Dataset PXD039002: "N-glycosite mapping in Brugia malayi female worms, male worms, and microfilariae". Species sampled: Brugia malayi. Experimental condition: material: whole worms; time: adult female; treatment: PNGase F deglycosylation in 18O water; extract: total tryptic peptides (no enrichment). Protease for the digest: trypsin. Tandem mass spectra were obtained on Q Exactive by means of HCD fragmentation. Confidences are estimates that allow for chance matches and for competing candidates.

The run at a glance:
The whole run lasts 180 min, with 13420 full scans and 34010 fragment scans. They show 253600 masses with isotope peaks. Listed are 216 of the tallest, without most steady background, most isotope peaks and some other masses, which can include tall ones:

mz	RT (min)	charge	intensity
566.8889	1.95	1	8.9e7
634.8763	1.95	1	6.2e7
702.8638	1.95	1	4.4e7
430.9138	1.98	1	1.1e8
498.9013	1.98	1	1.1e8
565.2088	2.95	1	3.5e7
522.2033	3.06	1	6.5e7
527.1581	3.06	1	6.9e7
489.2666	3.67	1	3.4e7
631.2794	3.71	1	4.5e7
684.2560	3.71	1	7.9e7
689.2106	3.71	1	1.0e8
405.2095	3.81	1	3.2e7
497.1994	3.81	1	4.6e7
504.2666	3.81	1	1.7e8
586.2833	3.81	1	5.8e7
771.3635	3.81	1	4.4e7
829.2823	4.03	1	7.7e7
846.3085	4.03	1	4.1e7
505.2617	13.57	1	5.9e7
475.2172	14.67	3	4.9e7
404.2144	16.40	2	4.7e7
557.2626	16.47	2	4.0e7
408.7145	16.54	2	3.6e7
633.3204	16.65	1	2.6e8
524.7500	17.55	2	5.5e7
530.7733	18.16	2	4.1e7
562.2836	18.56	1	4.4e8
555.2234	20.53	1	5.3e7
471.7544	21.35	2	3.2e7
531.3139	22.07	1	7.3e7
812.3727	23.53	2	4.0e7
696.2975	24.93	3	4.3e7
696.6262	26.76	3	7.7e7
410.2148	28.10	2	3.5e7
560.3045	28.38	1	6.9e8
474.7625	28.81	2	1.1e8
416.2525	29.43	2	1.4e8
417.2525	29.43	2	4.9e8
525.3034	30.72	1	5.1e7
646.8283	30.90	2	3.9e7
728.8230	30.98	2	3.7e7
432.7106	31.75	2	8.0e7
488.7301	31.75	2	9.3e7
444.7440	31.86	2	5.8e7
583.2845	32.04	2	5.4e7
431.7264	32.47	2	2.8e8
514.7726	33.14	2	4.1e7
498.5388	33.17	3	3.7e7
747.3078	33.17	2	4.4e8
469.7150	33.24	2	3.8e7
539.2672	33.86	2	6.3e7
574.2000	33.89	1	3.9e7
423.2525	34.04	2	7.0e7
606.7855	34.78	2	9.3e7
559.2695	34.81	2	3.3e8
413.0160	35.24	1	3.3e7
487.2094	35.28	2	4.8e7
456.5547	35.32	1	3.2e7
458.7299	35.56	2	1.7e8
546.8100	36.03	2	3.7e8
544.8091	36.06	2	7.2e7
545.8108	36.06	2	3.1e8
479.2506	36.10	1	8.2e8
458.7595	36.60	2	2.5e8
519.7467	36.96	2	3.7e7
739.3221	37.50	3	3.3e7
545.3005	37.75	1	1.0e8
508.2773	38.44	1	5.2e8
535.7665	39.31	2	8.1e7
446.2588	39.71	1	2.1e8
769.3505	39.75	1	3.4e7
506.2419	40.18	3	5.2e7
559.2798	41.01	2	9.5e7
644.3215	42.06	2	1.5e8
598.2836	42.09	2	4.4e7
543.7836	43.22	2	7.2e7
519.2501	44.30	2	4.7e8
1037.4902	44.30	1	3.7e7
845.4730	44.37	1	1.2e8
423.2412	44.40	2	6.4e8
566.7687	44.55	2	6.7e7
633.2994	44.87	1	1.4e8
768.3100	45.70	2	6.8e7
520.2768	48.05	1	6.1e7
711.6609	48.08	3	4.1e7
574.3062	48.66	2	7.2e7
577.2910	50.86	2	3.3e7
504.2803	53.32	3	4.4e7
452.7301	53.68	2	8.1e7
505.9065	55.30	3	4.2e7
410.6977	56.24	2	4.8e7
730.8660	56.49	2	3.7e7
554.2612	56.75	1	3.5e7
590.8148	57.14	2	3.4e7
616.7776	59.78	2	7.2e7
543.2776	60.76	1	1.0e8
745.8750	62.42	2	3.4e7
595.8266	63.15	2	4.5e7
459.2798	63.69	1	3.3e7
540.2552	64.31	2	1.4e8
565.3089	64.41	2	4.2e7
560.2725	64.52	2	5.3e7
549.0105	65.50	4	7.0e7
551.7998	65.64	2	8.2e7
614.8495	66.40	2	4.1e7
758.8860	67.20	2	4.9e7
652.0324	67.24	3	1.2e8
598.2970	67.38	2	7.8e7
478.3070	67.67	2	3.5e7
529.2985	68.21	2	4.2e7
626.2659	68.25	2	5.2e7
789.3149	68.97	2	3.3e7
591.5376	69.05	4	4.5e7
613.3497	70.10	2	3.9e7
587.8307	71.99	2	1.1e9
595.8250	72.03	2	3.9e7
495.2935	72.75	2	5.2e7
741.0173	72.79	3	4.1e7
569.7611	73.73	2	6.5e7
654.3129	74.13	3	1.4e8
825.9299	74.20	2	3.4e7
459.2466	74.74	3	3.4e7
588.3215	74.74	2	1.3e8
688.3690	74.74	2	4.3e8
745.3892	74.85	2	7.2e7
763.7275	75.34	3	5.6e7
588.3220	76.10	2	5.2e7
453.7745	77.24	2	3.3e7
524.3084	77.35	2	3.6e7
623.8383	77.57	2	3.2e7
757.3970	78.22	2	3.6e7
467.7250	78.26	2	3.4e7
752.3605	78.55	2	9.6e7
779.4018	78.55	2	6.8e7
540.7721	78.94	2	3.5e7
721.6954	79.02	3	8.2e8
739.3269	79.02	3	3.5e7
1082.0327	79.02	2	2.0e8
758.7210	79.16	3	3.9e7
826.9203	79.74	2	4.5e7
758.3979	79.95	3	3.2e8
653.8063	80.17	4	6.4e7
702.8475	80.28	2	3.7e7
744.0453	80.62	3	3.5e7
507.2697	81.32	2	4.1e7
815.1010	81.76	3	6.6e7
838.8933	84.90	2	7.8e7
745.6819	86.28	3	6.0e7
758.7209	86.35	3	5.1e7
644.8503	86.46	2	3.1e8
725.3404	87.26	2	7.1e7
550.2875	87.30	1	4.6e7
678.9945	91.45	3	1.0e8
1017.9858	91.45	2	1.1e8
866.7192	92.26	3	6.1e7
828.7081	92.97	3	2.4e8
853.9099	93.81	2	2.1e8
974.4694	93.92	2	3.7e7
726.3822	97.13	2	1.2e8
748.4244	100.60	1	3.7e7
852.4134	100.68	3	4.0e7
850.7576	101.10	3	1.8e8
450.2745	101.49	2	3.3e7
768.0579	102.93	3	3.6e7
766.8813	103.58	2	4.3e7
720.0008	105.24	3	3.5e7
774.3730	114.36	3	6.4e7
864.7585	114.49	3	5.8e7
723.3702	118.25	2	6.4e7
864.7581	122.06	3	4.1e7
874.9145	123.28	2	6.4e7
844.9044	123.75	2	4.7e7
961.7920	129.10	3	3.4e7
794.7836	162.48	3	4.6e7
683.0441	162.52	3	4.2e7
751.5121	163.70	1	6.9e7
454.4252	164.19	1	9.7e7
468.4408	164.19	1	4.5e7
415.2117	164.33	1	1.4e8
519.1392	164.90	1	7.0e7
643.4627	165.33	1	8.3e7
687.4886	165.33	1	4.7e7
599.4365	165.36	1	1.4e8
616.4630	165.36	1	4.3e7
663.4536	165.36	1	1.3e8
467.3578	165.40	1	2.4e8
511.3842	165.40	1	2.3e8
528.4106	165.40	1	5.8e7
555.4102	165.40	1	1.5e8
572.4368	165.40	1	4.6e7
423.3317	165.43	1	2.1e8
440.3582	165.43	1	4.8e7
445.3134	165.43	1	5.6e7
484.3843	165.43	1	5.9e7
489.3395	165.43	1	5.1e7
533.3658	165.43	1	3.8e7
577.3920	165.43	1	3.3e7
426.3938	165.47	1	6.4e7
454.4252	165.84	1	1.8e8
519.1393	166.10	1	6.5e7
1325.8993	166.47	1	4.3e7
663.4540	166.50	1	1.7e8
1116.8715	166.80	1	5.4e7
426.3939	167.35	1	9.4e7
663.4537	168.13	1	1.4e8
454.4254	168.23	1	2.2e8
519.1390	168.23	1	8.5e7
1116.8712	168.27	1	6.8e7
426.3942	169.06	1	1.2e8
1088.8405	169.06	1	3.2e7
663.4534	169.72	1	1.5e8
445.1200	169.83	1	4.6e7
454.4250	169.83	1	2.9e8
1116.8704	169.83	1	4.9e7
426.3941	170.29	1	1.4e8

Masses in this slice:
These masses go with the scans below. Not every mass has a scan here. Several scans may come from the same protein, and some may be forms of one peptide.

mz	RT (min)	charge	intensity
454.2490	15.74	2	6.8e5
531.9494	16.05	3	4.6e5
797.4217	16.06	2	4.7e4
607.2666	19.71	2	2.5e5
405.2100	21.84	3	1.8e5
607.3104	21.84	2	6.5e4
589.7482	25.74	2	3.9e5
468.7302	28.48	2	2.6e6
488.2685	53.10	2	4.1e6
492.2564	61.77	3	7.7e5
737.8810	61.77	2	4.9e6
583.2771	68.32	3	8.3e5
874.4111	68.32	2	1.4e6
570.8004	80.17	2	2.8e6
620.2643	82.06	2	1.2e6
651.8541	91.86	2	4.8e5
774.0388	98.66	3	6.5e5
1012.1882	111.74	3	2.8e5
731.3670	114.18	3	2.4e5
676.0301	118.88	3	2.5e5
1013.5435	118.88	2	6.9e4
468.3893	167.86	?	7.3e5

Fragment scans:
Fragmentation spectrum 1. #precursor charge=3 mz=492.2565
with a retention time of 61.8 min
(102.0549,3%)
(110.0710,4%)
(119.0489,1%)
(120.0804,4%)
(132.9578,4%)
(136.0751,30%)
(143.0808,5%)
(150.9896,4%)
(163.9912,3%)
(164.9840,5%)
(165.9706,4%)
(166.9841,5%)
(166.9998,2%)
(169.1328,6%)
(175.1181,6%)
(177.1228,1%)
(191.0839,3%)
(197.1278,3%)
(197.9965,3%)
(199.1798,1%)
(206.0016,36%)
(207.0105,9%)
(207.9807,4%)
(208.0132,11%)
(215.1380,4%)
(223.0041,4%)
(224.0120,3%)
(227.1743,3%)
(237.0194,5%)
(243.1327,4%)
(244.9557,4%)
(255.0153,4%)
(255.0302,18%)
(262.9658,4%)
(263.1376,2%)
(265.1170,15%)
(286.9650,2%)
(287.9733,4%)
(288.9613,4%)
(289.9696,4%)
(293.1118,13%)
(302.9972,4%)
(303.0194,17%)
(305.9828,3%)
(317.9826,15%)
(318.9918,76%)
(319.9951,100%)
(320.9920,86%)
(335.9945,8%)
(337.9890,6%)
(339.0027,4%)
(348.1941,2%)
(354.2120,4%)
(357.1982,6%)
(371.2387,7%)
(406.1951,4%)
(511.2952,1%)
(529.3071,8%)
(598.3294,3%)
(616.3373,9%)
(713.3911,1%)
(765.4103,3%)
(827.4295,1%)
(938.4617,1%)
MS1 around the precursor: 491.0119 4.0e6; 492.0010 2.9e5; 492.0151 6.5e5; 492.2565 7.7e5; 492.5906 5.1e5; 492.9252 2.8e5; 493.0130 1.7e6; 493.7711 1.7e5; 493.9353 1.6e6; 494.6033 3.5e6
Call: YEILEGGPSGTPVR
Assignment confidence: very strong, 99%
Source protein: Bm5274 (Bm5274, A0A0H5S905)
Peaks accounted for:
E immonium 102.0549
Y immonium 136.0751
y1 175.1181
a2 265.1170
b2 293.1118
y7-H2O++ 348.1941
y3-NH3 354.2120
y7++ 357.1982
y3 371.2387
b3 406.1951
y5-H2O 511.2952
y5 529.3071
y6-H2O 598.3294
y6 616.3373
y7 713.3911
y9 827.4295
y10-H2O 938.4617

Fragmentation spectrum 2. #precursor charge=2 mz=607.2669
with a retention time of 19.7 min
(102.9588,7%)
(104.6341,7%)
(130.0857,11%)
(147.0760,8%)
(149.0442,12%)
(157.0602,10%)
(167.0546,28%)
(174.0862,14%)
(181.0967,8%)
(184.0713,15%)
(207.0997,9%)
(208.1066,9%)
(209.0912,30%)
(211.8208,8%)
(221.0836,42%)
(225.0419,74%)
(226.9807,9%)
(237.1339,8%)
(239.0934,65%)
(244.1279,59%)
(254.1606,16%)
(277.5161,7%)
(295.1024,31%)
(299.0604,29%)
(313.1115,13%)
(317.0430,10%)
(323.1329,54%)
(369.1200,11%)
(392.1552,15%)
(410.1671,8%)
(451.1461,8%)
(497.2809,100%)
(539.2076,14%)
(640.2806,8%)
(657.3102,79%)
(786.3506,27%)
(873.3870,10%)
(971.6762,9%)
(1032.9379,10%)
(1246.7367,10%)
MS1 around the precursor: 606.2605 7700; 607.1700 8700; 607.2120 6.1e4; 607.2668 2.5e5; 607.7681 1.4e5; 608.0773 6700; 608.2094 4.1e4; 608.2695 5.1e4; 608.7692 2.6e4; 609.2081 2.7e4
Call: EPNSEC[Carbamidomethyl]PRPQ
Assignment confidence: very strong, 99%
Source protein: Bm5274 (Bm5274, A0A0H5S905)
Peaks accounted for:
y1 147.0760
b2-H2O 209.0912
y2 244.1279
internal-PR 254.1606
b3-H2O 323.1329
b4-H2O 410.1671
y4 497.2809
b5-H2O 539.2076
y5-NH3 640.2806
y5 657.3102
y6 786.3506
y7 873.3870

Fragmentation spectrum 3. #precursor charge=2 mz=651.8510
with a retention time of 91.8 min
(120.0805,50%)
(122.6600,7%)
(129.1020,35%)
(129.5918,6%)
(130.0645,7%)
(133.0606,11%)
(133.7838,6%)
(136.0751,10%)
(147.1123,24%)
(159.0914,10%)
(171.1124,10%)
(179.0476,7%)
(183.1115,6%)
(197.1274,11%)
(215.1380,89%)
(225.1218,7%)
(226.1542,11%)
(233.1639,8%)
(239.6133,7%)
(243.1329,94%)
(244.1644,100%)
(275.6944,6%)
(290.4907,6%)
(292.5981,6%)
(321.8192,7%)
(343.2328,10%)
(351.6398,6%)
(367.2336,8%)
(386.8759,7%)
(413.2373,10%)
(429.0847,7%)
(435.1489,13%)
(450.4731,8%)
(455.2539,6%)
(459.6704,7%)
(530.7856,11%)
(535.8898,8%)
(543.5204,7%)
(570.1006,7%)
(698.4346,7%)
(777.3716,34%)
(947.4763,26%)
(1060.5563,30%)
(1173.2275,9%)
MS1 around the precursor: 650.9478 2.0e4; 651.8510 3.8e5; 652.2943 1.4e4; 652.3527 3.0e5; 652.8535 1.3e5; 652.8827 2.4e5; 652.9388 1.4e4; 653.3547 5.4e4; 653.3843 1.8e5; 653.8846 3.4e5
Call: IEIGLFGN[Deamidated]DVPK
Assignment confidence: strong, 90%
Source protein: Peptidyl-prolyl cis-trans isomerase (bma-cyn-5, A0A0J9XM43)
Peaks accounted for:
F immonium 120.0805
y1-H2O 129.1020
y1 147.1123
internal-IG 171.1124
internal-VP 197.1274
a2 215.1380
b2-H2O 225.1218
y2-H2O 226.1542
b2 243.1329
y2 244.1644
y3 343.2328
b4 413.2373
internal-FGN[Deamidated]D 435.1489
y10++ 530.7856
y7 777.3716
y9 947.4763
y10 1060.5563

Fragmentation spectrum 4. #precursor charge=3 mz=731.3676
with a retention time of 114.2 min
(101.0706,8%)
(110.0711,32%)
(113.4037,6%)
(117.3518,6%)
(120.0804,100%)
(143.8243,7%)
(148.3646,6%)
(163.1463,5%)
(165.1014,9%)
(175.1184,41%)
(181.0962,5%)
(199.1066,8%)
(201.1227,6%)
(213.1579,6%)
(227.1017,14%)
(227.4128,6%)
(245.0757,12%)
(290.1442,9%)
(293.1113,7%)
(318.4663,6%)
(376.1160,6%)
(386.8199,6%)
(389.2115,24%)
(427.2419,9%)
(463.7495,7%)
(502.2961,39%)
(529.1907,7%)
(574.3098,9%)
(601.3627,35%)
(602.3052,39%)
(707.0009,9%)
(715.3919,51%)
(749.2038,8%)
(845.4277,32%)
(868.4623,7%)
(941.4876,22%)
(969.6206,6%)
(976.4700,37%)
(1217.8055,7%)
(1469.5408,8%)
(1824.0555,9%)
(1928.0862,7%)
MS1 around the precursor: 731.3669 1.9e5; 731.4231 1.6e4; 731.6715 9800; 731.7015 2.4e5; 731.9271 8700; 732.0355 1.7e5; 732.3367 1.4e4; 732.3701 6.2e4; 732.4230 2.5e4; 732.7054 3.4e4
Call: LGFHFIPEFQMDEVLVDR
Assignment confidence: very strong, 99%
Source protein: NADH dehydrogenase [ubiquinone] 1 alpha subcomplex subunit 10, mitochondrial (bma-nuo-4, A0A0H5SNW0)
Peaks accounted for:
Q immonium 101.0706
H immonium 110.0711
F immonium 120.0804
y1 175.1184
internal-PE-CO 199.1066
internal-VL 213.1579
internal-PE 227.1017
internal-DE 245.0757
y2 290.1442
internal-MDE 376.1160
y3 389.2115
y4 502.2961
a5 574.3098
y5 601.3627
b5 602.3052
b6 715.3919
y7 845.4277
b8 941.4876
y8 976.4700

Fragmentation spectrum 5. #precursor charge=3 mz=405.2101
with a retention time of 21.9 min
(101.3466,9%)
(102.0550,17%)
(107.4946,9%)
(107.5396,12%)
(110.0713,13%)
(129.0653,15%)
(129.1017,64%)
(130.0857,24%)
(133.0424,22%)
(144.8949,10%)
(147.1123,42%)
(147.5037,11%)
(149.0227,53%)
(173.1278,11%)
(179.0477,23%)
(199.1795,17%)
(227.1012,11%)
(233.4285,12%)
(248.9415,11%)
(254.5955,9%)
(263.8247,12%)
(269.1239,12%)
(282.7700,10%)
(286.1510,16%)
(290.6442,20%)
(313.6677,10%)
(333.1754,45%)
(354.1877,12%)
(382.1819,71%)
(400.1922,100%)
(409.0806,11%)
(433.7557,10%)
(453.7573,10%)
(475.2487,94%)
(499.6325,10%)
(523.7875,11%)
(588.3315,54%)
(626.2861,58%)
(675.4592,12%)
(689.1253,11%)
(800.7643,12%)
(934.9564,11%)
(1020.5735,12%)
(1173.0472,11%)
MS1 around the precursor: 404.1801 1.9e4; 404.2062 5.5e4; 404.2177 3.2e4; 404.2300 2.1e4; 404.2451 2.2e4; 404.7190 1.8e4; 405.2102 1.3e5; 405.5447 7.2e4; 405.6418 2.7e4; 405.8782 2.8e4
Call: ERNPELAAGEK
Assignment confidence: very strong, 99%
Source protein: Eukaryotic translation initiation factor 2 subunit 2 (Bma-iftb-1, A0A0K0JG92)
Peaks accounted for:
a1 102.0550
internal-AG 129.0653
y1-H2O 129.1017
y1-NH3 130.0857
y1 147.1123
internal-PE 227.1012
b2-NH3 269.1239
b2 286.1510
y3 333.1754
b3-H2O 382.1819
b3 400.1922
y5 475.2487
y6 588.3315
b5 626.2861

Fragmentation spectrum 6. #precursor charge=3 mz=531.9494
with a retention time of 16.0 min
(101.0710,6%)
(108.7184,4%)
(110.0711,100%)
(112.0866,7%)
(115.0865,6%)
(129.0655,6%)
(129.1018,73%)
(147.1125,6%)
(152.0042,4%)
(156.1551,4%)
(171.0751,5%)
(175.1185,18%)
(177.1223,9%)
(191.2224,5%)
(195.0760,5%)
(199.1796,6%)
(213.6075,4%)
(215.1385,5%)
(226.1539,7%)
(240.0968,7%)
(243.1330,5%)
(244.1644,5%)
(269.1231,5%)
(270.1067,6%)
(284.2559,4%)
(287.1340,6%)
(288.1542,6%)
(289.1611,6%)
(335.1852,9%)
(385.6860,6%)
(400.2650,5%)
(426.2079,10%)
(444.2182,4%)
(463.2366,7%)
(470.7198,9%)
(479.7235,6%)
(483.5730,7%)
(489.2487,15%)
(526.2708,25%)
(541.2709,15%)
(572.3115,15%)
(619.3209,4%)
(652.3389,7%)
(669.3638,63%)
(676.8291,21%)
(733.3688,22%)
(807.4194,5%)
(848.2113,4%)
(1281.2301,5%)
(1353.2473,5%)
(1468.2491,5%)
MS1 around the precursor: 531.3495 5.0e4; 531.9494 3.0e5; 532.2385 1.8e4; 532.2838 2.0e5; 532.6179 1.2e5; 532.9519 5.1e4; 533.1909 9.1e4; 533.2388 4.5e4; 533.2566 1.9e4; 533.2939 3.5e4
Call: KIEQTSTHPGDRPK
Assignment confidence: very strong, 99%
Source protein: Peptidyl-prolyl cis-trans isomerase (bma-cyn-5, A0A0J9XM43)
Peaks accounted for:
Q immonium 101.0710
H immonium 110.0711
R-NH3 immonium 112.0866
y1-H2O 129.1018
y1 147.1125
internal-IE-CO 215.1385
y2-H2O 226.1539
internal-IE 243.1330
y2 244.1644
internal-PGD 270.1067
y6++ 335.1852
y3 400.2650
internal-PGDR 426.2079
b8++ 463.2366
y13+++ 489.2487
parent-NH3+++ 526.2708
y5 572.3115
y6-NH3 652.3389
y6 669.3638
y12++ 676.8291
y13++ 733.3688

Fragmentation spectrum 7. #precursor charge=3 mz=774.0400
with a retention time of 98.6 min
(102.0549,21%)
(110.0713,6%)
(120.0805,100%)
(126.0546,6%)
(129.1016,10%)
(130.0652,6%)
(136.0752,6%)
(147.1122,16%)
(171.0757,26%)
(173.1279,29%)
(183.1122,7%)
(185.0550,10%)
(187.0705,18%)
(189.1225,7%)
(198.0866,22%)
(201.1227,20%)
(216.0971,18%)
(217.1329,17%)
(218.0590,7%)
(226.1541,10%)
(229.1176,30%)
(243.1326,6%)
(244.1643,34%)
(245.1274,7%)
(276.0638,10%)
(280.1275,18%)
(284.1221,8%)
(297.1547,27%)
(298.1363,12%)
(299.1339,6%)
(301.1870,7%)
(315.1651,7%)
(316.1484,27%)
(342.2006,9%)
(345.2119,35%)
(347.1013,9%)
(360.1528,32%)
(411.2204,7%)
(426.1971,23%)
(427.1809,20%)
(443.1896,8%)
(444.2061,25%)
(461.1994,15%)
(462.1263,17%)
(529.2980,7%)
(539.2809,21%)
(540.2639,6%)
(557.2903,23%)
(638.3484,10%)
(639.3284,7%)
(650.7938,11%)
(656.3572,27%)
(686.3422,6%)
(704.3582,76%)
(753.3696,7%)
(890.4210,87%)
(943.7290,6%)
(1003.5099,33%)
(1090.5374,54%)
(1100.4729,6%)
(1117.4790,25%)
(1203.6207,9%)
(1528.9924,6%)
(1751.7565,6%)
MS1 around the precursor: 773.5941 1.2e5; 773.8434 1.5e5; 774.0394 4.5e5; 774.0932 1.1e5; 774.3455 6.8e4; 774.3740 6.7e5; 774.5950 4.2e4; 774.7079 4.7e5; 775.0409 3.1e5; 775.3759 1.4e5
Call: QSVEIVDC[Carbamidomethyl]GELSLDAPFDTPK
Assignment confidence: very strong, 99%
Source protein: Peptidyl-prolyl cis-trans isomerase (bma-cyn-5, A0A0J9XM43)
Peaks accounted for:
E immonium 102.0549
F immonium 120.0805
y1-H2O 129.1016
y1 147.1122
internal-LS-CO 173.1279
internal-LS-H2O 183.1122
internal-GE 187.0705
b2-H2O 198.0866
internal-LS 201.1227
b2 216.0971
internal-PF-CO 217.1329
internal-C[Carbamidomethyl]G 218.0590
y2-H2O 226.1541
internal-VE 229.1176
internal-EI 243.1326
y2 244.1643
internal-PF 245.1274
internal-DC[Carbamidomethyl] 276.0638
internal-DAP 284.1221
b3-H2O 297.1547
b3-NH3 298.1363
b3 315.1651
internal-SVE 316.1484
internal-VEI 342.2006
y3 345.2119
internal-C[Carbamidomethyl]GE 347.1013
internal-PFD 360.1528
b4-H2O 426.1971
b4-NH3 427.1809
b4 444.2061
internal-PFDT 461.1994
internal-DC[Carbamidomethyl]GE 462.1263
a5 529.2980
b5-H2O 539.2809
b5-NH3 540.2639
b5 557.2903
b6-H2O 638.3484
b6-NH3 639.3284
b6 656.3572
y6-H2O 686.3422
y6 704.3582
b7-H2O 753.3696
y8 890.4210
y9 1003.5099
y10 1090.5374
b10 1117.4790
y11 1203.6207

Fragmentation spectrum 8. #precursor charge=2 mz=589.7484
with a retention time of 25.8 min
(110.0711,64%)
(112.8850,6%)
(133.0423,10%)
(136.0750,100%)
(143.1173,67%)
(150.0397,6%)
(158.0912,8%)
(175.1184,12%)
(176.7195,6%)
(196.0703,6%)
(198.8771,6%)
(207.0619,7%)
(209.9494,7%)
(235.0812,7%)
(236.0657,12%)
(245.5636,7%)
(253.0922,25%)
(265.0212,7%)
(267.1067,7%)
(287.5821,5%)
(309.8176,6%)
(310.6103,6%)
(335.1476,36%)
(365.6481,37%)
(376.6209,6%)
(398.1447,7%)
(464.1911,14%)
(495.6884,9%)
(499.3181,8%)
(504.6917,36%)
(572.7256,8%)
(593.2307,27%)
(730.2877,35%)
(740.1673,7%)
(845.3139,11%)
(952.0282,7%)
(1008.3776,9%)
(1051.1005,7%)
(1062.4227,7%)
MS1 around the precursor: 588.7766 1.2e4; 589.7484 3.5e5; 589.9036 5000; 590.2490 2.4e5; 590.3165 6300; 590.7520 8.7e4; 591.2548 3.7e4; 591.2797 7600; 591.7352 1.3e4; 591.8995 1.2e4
Call: GLYDHEEC[Carbamidomethyl]R
Assignment confidence: very strong, 99%
Source protein: Bm5274 (Bm5274, A0A0H5S905)
Peaks accounted for:
H immonium 110.0711
C(cam) immonium 133.0423
Y immonium 136.0750
a2 143.1173
y1-NH3 158.0912
y1 175.1184
internal-DH 253.0922
internal-HE 267.1067
y2 335.1476
y5++ 365.6481
y3 464.1911
y7-H2O++ 495.6884
y7++ 504.6917
y4 593.2307
y5 730.2877
y6 845.3139
y7 1008.3776

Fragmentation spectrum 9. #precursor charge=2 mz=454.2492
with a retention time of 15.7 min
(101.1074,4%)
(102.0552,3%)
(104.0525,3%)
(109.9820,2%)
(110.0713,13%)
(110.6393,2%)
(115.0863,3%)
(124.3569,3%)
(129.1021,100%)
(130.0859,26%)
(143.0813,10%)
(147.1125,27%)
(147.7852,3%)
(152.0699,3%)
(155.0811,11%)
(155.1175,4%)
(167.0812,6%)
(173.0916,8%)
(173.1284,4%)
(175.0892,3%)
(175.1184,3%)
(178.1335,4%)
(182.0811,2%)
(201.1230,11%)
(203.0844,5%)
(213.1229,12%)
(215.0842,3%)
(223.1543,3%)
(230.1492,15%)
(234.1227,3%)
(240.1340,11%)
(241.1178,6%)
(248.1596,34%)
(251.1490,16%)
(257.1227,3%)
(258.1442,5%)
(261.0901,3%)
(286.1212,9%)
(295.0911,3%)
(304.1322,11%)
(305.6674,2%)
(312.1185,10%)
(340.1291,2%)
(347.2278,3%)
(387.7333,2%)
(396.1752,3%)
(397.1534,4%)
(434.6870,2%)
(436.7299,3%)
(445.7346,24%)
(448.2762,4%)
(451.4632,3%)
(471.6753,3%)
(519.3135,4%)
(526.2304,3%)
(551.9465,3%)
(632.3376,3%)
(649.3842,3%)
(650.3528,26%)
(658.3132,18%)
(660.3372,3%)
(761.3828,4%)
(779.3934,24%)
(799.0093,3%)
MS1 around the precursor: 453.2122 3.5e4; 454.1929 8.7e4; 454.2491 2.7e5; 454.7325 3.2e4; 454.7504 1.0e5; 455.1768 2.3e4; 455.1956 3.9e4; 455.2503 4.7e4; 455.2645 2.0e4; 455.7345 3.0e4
Call: KEMATVTK
Assignment confidence: very strong, 99%
Source protein: Peptidyl-prolyl cis-trans isomerase (bma-cyn-5, A0A0J9XM43)
Peaks accounted for:
a1 101.1074
E immonium 102.0552
M immonium 104.0525
y1-H2O 129.1021
y1-NH3 130.0859
y1 147.1125
internal-AT-H2O 155.0811
internal-AT 173.0916
internal-TV-CO 173.1284
internal-MA-CO 175.0892
internal-TV 201.1230
internal-MA 203.0844
a2 230.1492
b2-H2O 240.1340
b2-NH3 241.1178
y2 248.1596
b2 258.1442
internal-EM 261.0901
internal-MAT-H2O 286.1212
internal-MAT 304.1322
y3 347.2278
parent-NH3++ 445.7346
y4 448.2762
y5 519.3135
y6-H2O 632.3376
y6 650.3528
b6 660.3372
b7 761.3828
y7 779.3934

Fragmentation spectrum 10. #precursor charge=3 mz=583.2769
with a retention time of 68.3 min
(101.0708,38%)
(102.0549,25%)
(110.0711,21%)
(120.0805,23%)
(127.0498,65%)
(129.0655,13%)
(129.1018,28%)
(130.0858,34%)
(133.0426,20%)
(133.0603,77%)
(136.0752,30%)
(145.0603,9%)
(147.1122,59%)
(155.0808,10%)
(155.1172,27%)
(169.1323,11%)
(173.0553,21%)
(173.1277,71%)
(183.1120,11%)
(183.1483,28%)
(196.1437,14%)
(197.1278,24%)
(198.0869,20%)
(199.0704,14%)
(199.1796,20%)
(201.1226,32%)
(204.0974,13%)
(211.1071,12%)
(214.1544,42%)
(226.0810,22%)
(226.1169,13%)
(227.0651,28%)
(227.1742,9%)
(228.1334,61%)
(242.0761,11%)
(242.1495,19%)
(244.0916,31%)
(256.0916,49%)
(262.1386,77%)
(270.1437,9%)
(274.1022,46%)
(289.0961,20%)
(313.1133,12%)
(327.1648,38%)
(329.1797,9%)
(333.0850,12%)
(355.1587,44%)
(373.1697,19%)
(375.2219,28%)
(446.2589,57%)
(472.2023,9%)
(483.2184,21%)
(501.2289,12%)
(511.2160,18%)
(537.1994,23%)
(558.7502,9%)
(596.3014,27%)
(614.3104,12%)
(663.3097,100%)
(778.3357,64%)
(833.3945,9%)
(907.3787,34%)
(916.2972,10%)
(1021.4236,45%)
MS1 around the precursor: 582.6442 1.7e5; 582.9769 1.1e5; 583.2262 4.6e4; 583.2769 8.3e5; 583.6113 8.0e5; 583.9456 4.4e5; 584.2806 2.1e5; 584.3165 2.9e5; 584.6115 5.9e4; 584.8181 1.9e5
Call: GDTVQILNEDGC[Carbamidomethyl]ALDK
Assignment confidence: very strong, 99%
Source protein: Bm5274 (Bm5274, A0A0H5S905)
Peaks accounted for:
Q immonium 101.0708
E immonium 102.0549
y1-H2O 129.1018
y1-NH3 130.0858
C(cam) immonium 133.0426
a2 145.0603
y1 147.1122
b2 173.0553
internal-TV-CO 173.1277
internal-TV-H2O 183.1120
internal-IL-CO 199.1796
internal-TV 201.1226
internal-QI-CO 214.1544
internal-NE-H2O 226.0810
internal-IL 227.1742
internal-VQ 228.1334
internal-QI 242.1495
internal-NE 244.0916
b3-H2O 256.0916
y2 262.1386
b3 274.1022
internal-GC[Carbamidomethyl]A 289.0961
internal-TVQ 329.1797
internal-DGC[Carbamidomethyl] 333.0850
b4-H2O 355.1587
b4 373.1697
y3 375.2219
y4 446.2589
internal-LNED 472.2023
b5-H2O 483.2184
b5 501.2289
y9++ 511.2160
y10-H2O++ 558.7502
b6-H2O 596.3014
b6 614.3104
y6 663.3097
y7 778.3357
y8 907.3787
y9 1021.4236

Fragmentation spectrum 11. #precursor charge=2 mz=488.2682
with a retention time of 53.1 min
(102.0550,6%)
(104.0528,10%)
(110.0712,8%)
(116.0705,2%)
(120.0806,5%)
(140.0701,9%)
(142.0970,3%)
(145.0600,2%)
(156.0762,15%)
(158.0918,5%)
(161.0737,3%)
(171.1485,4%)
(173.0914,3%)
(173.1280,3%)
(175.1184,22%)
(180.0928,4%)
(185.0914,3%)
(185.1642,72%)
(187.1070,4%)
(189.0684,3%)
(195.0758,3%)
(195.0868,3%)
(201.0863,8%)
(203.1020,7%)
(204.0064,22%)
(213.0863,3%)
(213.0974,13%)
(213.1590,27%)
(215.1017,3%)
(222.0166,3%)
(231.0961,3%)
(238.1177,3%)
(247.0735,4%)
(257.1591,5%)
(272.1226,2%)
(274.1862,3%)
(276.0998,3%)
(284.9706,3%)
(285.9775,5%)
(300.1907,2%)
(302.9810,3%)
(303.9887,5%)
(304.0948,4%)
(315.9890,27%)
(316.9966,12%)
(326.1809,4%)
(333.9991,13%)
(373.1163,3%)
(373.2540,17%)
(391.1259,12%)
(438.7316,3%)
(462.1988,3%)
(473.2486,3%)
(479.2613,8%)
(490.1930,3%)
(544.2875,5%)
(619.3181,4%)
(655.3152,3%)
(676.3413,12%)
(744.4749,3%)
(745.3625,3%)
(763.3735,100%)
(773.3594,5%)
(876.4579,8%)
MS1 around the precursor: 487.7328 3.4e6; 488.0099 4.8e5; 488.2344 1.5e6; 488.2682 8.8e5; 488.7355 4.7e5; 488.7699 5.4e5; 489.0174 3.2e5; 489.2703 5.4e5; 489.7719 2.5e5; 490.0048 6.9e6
Call: VLSGMDVVR
Assignment confidence: very strong, 99%
Source protein: Peptidyl-prolyl cis-trans isomerase (bma-cyn-5, A0A0J9XM43)
Peaks accounted for:
M immonium 104.0528
internal-SG 145.0600
y1-NH3 158.0918
internal-GM-CO 161.0737
y1 175.1184
a2 185.1642
internal-DV-CO 187.1070
internal-GM 189.0684
b2 213.1590
internal-DV 215.1017
internal-MD 247.0735
y2-NH3 257.1591
y2 274.1862
internal-SGM 276.0998
b3 300.1907
internal-GMD 304.0948
y3 373.2540
internal-SGMD 391.1259
y8++ 438.7316
parent-H2O++ 479.2613
y5 619.3181
y6 676.3413
y7-H2O 745.3625
y7 763.3735
y8 876.4579

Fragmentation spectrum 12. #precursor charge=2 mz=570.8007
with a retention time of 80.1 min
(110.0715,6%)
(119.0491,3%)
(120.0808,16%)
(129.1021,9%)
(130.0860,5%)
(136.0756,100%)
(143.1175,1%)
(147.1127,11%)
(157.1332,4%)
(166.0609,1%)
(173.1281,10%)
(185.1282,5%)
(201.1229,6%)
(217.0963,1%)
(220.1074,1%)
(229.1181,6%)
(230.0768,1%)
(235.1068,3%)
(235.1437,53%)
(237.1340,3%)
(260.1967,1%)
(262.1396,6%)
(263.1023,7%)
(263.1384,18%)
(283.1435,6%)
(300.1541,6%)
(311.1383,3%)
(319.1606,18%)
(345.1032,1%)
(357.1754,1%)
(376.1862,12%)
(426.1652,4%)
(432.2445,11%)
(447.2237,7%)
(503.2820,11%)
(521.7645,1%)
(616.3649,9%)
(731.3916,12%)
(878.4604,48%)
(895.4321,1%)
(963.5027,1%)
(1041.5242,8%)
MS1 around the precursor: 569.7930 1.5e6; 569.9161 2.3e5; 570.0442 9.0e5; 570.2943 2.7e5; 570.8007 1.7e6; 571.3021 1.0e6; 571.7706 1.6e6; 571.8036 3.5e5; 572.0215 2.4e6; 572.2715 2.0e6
Call: VYFDIAIGDK
Assignment confidence: very strong, 99%
Source protein: Peptidyl-prolyl cis-trans isomerase (bma-cyn-5, A0A0J9XM43)
Peaks accounted for:
F immonium 120.0808
y1-H2O 129.1021
y1-NH3 130.0860
Y immonium 136.0756
y1 147.1127
internal-IA-CO 157.1332
internal-IA 185.1282
internal-DI-CO 201.1229
internal-DI 229.1181
internal-FD-CO 235.1068
a2 235.1437
y2 262.1396
internal-FD 263.1023
b2 263.1384
internal-YF-CO 283.1435
internal-DIA 300.1541
internal-YF 311.1383
y3 319.1606
internal-AIGD 357.1754
internal-FDI 376.1862
internal-YFD 426.1652
y4 432.2445
internal-FDIA 447.2237
y5 503.2820
y6 616.3649
y7 731.3916
y8 878.4604
y9 1041.5242

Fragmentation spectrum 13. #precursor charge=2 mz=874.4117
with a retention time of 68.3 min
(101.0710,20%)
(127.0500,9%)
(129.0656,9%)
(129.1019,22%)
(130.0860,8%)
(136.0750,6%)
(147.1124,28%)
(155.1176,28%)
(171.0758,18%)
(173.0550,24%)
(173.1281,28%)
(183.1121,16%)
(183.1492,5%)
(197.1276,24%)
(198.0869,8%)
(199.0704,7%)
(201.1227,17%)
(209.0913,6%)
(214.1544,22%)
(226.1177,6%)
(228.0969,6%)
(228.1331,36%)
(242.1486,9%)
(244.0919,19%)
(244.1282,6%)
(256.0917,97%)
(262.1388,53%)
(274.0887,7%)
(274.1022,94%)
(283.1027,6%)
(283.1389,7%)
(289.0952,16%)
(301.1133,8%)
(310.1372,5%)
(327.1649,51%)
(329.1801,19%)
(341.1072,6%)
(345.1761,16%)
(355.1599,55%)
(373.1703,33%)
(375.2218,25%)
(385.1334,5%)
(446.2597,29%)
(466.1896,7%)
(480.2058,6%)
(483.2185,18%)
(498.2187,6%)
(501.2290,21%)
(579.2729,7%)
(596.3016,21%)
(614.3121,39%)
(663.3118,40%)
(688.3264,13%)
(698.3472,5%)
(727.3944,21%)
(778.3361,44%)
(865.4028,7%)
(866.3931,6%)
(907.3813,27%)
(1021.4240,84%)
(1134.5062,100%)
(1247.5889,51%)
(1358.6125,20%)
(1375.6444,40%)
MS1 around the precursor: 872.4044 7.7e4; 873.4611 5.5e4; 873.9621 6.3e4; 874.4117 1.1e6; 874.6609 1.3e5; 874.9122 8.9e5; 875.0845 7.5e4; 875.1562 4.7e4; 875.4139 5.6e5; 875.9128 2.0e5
Same neutral mass as scan 10, at another charge and at about the same time. Recurring here: scan 10's y1, y2, y3, y4, y6, y7, y8 and y9.
Call: GDTVQILNEDGC[Carbamidomethyl]ALDK
Assignment confidence: very strong, 99%
Source protein: Bm5274 (Bm5274, A0A0H5S905)
Peaks accounted for:
Q immonium 101.0710
y1-H2O 129.1019
y1-NH3 130.0860
y1 147.1124
b2 173.0550
internal-TV-CO 173.1281
internal-TV-H2O 183.1121
internal-TV 201.1227
internal-QI-CO 214.1544
internal-VQ 228.1331
internal-QI 242.1486
internal-NE 244.0919
y2-H2O 244.1282
b3-H2O 256.0917
y2 262.1388
b3 274.1022
internal-GC[Carbamidomethyl]A 289.0952
internal-TVQ 329.1801
a4 345.1761
b4-H2O 355.1599
b4 373.1703
y3 375.2218
y4 446.2597
b5-H2O 483.2185
b5 501.2290
b6-H2O 596.3016
b6 614.3121
y6 663.3118
y12++ 688.3264
b7 727.3944
y7 778.3361
parent-H2O++ 865.4028
y8 907.3813
y9 1021.4240
y10 1134.5062
y11 1247.5889
y12-NH3 1358.6125
y12 1375.6444

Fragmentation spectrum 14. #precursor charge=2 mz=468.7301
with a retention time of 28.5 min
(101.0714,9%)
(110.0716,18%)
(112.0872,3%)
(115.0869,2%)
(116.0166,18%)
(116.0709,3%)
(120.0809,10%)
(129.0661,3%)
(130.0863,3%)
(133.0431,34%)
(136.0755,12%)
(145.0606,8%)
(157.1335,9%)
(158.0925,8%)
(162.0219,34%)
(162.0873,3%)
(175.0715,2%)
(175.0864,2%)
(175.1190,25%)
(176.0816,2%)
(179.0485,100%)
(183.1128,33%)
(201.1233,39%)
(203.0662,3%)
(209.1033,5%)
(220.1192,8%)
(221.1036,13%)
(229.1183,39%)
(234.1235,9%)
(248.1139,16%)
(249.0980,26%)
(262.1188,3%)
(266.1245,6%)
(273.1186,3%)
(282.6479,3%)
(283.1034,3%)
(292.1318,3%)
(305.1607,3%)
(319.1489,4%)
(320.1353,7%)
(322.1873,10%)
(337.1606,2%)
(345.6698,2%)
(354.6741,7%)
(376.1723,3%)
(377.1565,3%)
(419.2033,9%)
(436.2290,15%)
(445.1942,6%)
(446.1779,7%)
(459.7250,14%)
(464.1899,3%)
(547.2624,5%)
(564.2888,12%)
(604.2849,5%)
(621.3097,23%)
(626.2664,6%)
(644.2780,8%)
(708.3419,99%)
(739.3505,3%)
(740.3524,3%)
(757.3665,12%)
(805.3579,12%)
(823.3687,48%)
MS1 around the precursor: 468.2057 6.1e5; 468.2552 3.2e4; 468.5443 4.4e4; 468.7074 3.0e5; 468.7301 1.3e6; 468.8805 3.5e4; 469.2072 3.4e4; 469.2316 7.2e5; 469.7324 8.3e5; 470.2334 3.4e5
Call: LDSGQNFR
Assignment confidence: very strong, 99%
Source protein: Sigma non-opioid intracellular receptor 1 (Bm6239, A0A0I9R306)
Peaks accounted for:
Q immonium 101.0714
R-NH3 immonium 112.0872
F immonium 120.0809
internal-SG 145.0606
y1-NH3 158.0925
internal-DS-CO 175.0715
y1 175.1190
a2 201.1233
internal-DS 203.0662
b2 229.1183
internal-NF-CO 234.1235
internal-NF 262.1188
internal-SGQ 273.1186
y4++ 282.6479
y2-NH3 305.1607
y2 322.1873
y6-H2O++ 345.6698
y6++ 354.6741
y3-NH3 419.2033
y3 436.2290
parent-H2O++ 459.7250
y4-NH3 547.2624
y4 564.2888
y5-NH3 604.2849
y5 621.3097
y6 708.3419
y7-H2O 805.3579
y7 823.3687

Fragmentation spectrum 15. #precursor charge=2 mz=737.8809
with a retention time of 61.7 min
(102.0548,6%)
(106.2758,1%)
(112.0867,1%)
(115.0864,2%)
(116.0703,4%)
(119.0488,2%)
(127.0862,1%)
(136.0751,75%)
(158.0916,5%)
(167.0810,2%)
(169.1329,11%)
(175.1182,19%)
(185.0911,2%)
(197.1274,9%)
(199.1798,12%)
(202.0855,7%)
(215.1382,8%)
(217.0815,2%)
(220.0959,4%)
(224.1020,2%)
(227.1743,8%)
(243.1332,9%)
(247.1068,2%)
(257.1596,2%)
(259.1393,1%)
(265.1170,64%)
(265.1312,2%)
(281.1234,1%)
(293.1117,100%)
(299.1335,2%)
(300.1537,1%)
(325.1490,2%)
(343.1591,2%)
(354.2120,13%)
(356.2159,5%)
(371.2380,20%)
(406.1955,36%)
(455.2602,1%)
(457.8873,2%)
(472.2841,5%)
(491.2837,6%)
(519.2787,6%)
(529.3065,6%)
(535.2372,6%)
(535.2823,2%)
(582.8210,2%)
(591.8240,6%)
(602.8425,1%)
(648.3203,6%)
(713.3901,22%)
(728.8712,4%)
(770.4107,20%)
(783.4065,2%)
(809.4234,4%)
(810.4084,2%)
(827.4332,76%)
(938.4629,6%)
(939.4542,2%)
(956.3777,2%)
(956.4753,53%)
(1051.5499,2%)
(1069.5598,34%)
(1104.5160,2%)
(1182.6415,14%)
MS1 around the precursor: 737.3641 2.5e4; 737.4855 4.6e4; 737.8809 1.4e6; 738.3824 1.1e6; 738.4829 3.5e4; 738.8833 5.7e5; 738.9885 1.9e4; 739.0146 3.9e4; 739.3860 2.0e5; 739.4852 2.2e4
The same neutral mass as scan 1, at another charge and at about the same time. Shared peaks include scan 1's b2, b3, y1, y3, y5, y7 and y9.
Call: YEILEGGPSGTPVR
Assignment confidence: very strong, 99%
Source protein: Bm5274 (Bm5274, A0A0H5S905)
Peaks accounted for:
E immonium 102.0548
R-NH3 immonium 112.0867
Y immonium 136.0751
y1-NH3 158.0916
internal-PS-H2O 167.0810
internal-PV-CO 169.1329
y1 175.1182
internal-PS 185.0911
internal-PV 197.1274
internal-IL-CO 199.1798
internal-EI-CO 215.1382
internal-IL 227.1743
internal-EI 243.1332
y2-NH3 257.1596
a2 265.1170
b2 293.1117
internal-GGPS 299.1335
internal-LEG 300.1537
internal-PSGT 343.1591
y3-NH3 354.2120
internal-EIL 356.2159
y3 371.2380
b3 406.1955
y4-NH3 455.2602
y4 472.2841
a4 491.2837
b4 519.2787
y5 529.3065
y11++ 535.2823
y12-H2O++ 582.8210
y12++ 591.8240
b5 648.3203
y7 713.3901
parent-H2O++ 728.8712
y8 770.4107
y9-H2O 809.4234
y9-NH3 810.4084
y9 827.4332
y10-H2O 938.4629
y10-NH3 939.4542
y10 956.4753
y11-H2O 1051.5499
y11 1069.5598
b11 1104.5160
y12 1182.6415

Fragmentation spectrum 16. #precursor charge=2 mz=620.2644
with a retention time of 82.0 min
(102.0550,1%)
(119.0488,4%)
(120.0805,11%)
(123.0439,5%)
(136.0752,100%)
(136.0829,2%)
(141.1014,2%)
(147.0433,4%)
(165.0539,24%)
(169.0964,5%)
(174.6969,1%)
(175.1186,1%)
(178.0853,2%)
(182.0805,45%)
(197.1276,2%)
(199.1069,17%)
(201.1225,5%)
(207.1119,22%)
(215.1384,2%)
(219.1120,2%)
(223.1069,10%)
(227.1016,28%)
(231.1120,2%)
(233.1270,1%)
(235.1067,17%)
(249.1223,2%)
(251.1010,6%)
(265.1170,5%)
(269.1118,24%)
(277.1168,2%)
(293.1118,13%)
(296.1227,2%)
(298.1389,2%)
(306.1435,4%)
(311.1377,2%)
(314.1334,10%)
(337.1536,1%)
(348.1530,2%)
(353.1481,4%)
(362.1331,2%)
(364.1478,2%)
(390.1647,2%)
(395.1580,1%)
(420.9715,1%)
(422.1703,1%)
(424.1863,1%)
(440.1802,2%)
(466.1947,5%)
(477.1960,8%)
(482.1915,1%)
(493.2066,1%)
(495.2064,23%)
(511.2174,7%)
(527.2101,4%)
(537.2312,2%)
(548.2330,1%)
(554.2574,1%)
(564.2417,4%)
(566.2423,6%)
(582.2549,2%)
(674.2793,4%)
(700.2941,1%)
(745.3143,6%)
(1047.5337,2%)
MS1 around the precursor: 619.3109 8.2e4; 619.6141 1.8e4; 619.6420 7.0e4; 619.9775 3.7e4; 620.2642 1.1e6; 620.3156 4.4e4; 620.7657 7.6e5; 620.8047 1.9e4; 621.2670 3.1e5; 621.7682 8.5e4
Call: YAYEFAPESY
Assignment confidence: very strong, 99%
Source protein: Sigma non-opioid intracellular receptor 1 (Bm6239, A0A0I9R306)
Peaks accounted for:
E immonium 102.0550
F immonium 120.0805
Y immonium 136.0752
internal-AP-CO 141.1014
internal-AP 169.0964
y1 182.0805
internal-PE-CO 199.1069
a2 207.1119
internal-FA 219.1120
internal-PE 227.1016
b2 235.1067
internal-EF-CO 249.1223
y2-H2O 251.1010
internal-YE-CO 265.1170
y2 269.1118
internal-EF 277.1168
internal-YE 293.1118
internal-PES-H2O 296.1227
internal-APE 298.1389
internal-PES 314.1334
internal-EFA 348.1530
internal-AYE 364.1478
internal-YEF-H2O 422.1703
internal-YEF 440.1802
y4-H2O 477.1960
y4 495.2064
internal-AYEF 511.2174
b4 527.2101
y5-H2O 548.2330
y5 566.2423
b5 674.2793
b6 745.3143

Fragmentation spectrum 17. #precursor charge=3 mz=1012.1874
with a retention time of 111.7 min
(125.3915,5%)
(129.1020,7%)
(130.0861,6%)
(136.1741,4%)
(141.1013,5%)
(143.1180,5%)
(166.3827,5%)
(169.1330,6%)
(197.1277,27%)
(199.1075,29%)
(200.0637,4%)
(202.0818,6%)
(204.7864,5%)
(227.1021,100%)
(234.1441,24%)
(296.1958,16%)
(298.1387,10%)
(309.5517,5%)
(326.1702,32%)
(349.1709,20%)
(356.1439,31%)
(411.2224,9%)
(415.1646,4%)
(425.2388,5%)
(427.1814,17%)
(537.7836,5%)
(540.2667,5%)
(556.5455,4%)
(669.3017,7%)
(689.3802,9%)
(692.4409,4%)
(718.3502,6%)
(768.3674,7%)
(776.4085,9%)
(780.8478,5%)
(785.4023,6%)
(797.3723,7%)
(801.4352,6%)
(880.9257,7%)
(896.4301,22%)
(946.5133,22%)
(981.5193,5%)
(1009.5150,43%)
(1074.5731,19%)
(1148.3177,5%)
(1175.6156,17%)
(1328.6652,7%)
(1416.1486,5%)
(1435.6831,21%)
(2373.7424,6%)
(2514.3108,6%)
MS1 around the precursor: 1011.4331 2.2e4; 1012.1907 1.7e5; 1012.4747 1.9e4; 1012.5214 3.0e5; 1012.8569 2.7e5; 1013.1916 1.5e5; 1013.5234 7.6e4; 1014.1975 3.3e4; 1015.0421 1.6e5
Call: VPVVDEEQLPEEAPEVVTGAGLSNLIDSK
Assignment confidence: strong, 90%
Source protein: Eukaryotic translation initiation factor 2 subunit 2 (Bma-iftb-1, A0A0K0JG92)
Peaks accounted for:
y1-H2O 129.1020
y1-NH3 130.0861
a2 169.1330
b2 197.1277
internal-PE-CO 199.1075
internal-SN 202.0818
internal-PE 227.1021
y2 234.1441
b3 296.1958
internal-EAP 298.1387
internal-PEV 326.1702
y3 349.1709
internal-PEE 356.1439
internal-PVVD 411.2224
internal-PEVV 425.2388
internal-PEEA 427.1814
y11++ 537.7836
internal-PVVDE 540.2667
internal-PVVDEE 669.3017
y6 689.3802
b7 768.3674
y7 776.4085
b8 896.4301
y9 946.5133
a9 981.5193
b9 1009.5150
y11 1074.5731
y12 1175.6156
b13 1435.6831

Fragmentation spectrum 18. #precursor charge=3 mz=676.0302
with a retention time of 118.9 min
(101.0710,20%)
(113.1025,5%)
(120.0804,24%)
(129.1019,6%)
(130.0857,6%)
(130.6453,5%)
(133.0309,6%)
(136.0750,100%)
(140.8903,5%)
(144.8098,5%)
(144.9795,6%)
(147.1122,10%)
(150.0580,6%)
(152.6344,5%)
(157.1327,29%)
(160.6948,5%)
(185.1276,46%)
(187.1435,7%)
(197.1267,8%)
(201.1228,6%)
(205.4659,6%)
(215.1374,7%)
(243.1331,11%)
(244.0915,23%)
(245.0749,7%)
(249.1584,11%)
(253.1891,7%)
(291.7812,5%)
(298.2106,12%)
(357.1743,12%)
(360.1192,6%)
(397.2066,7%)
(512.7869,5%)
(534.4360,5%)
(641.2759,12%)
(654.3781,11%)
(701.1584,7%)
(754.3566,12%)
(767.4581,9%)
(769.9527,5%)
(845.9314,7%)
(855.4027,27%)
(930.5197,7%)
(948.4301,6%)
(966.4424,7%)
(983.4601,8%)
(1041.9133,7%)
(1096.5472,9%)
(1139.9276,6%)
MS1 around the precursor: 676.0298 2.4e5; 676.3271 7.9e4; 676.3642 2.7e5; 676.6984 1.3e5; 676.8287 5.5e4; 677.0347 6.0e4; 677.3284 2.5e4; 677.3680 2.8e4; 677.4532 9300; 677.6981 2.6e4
Call: IAIIDQIYLQTIEDSYK
Assignment confidence: very strong, 99%
Source protein: NADH dehydrogenase [ubiquinone] 1 alpha subcomplex subunit 10, mitochondrial (bma-nuo-4, A0A0H5SNW0)
Peaks accounted for:
Q immonium 101.0710
y1-H2O 129.1019
y1-NH3 130.0857
Y immonium 136.0750
y1 147.1122
a2 157.1327
b2 185.1276
internal-TI-CO 187.1435
internal-TI-H2O 197.1267
internal-TI 215.1374
internal-IE 243.1331
internal-DQ 244.0915
internal-ED 245.0749
b3 298.2106
internal-IDQ 357.1743
y3 397.2066
y5 641.2759
b6 654.3781
y6 754.3566
b7 767.4581
y7 855.4027
b8 930.5197
y8-NH3 966.4424
y8 983.4601
y9 1096.5472

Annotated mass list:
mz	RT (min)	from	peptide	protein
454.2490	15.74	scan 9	KEMATVTK	bma-cyn-5
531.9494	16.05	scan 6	KIEQTSTHPGDRPK	bma-cyn-5
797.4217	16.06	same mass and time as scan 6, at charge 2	KIEQTSTHPGDRPK	bma-cyn-5
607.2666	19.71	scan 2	EPNSEC[Carbamidomethyl]PRPQ	Bm5274 (A0A0H5S905)
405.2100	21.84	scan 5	ERNPELAAGEK	Bma-iftb-1
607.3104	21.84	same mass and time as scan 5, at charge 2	ERNPELAAGEK	Bma-iftb-1
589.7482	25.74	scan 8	GLYDHEEC[Carbamidomethyl]R	Bm5274 (A0A0H5S905)
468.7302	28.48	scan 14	LDSGQNFR	Sigma non-opioid intracellular receptor 1 (A0A0I9R306)
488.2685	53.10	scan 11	VLSGMDVVR	bma-cyn-5
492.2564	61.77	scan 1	YEILEGGPSGTPVR	Bm5274 (A0A0H5S905)
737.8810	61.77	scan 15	YEILEGGPSGTPVR	Bm5274 (A0A0H5S905)
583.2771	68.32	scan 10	GDTVQILNEDGC[Carbamidomethyl]ALDK	Bm5274 (A0A0H5S905)
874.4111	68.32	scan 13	GDTVQILNEDGC[Carbamidomethyl]ALDK	Bm5274 (A0A0H5S905)
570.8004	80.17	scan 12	VYFDIAIGDK	bma-cyn-5
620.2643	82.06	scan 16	YAYEFAPESY	Sigma non-opioid intracellular receptor 1 (A0A0I9R306)
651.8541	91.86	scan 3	IEIGLFGN[Deamidated]DVPK	bma-cyn-5
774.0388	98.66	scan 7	QSVEIVDC[Carbamidomethyl]GELSLDAPFDTPK	bma-cyn-5
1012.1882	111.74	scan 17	VPVVDEEQLPEEAPEVVTGAGLSNLIDSK	Bma-iftb-1
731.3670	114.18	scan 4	LGFHFIPEFQMDEVLVDR	bma-nuo-4
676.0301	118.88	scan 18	IAIIDQIYLQTIEDSYK	bma-nuo-4
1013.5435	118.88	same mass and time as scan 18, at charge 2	IAIIDQIYLQTIEDSYK	bma-nuo-4
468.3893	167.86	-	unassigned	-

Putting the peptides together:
- Scans 1, 2, 8, 10, 13 and 15: 4 peptides of Bm5274 (Bm5274, A0A0H5S905). These scans cover residues 60-68, 159-172, 208-223 and 264-273 of its 394 residues.
- Scans 3, 6, 7, 9, 11 and 12: 6 peptides of Peptidyl-prolyl cis-trans isomerase (bma-cyn-5, A0A0J9XM43). These scans cover residues 22-29, 31-40, 45-56 and 157-200 of its 204 residues.
- Scans 4 and 18: 2 peptides of NADH dehydrogenase [ubiquinone] 1 alpha subcomplex subunit 10, mitochondrial (bma-nuo-4, A0A0H5SNW0). These scans cover residues 101-118 and 251-267 of its 440 residues.
- Scans 5 and 17: 2 peptides of Eukaryotic translation initiation factor 2 subunit 2 (Bma-iftb-1, A0A0K0JG92). These scans cover residues 56-84 and 105-115 of its 254 residues.
- Scans 14 and 16: 2 peptides of Sigma non-opioid intracellular receptor 1 (Bm6239, A0A0I9R306). These scans cover residues 173-180 and 187-196 of its 260 residues.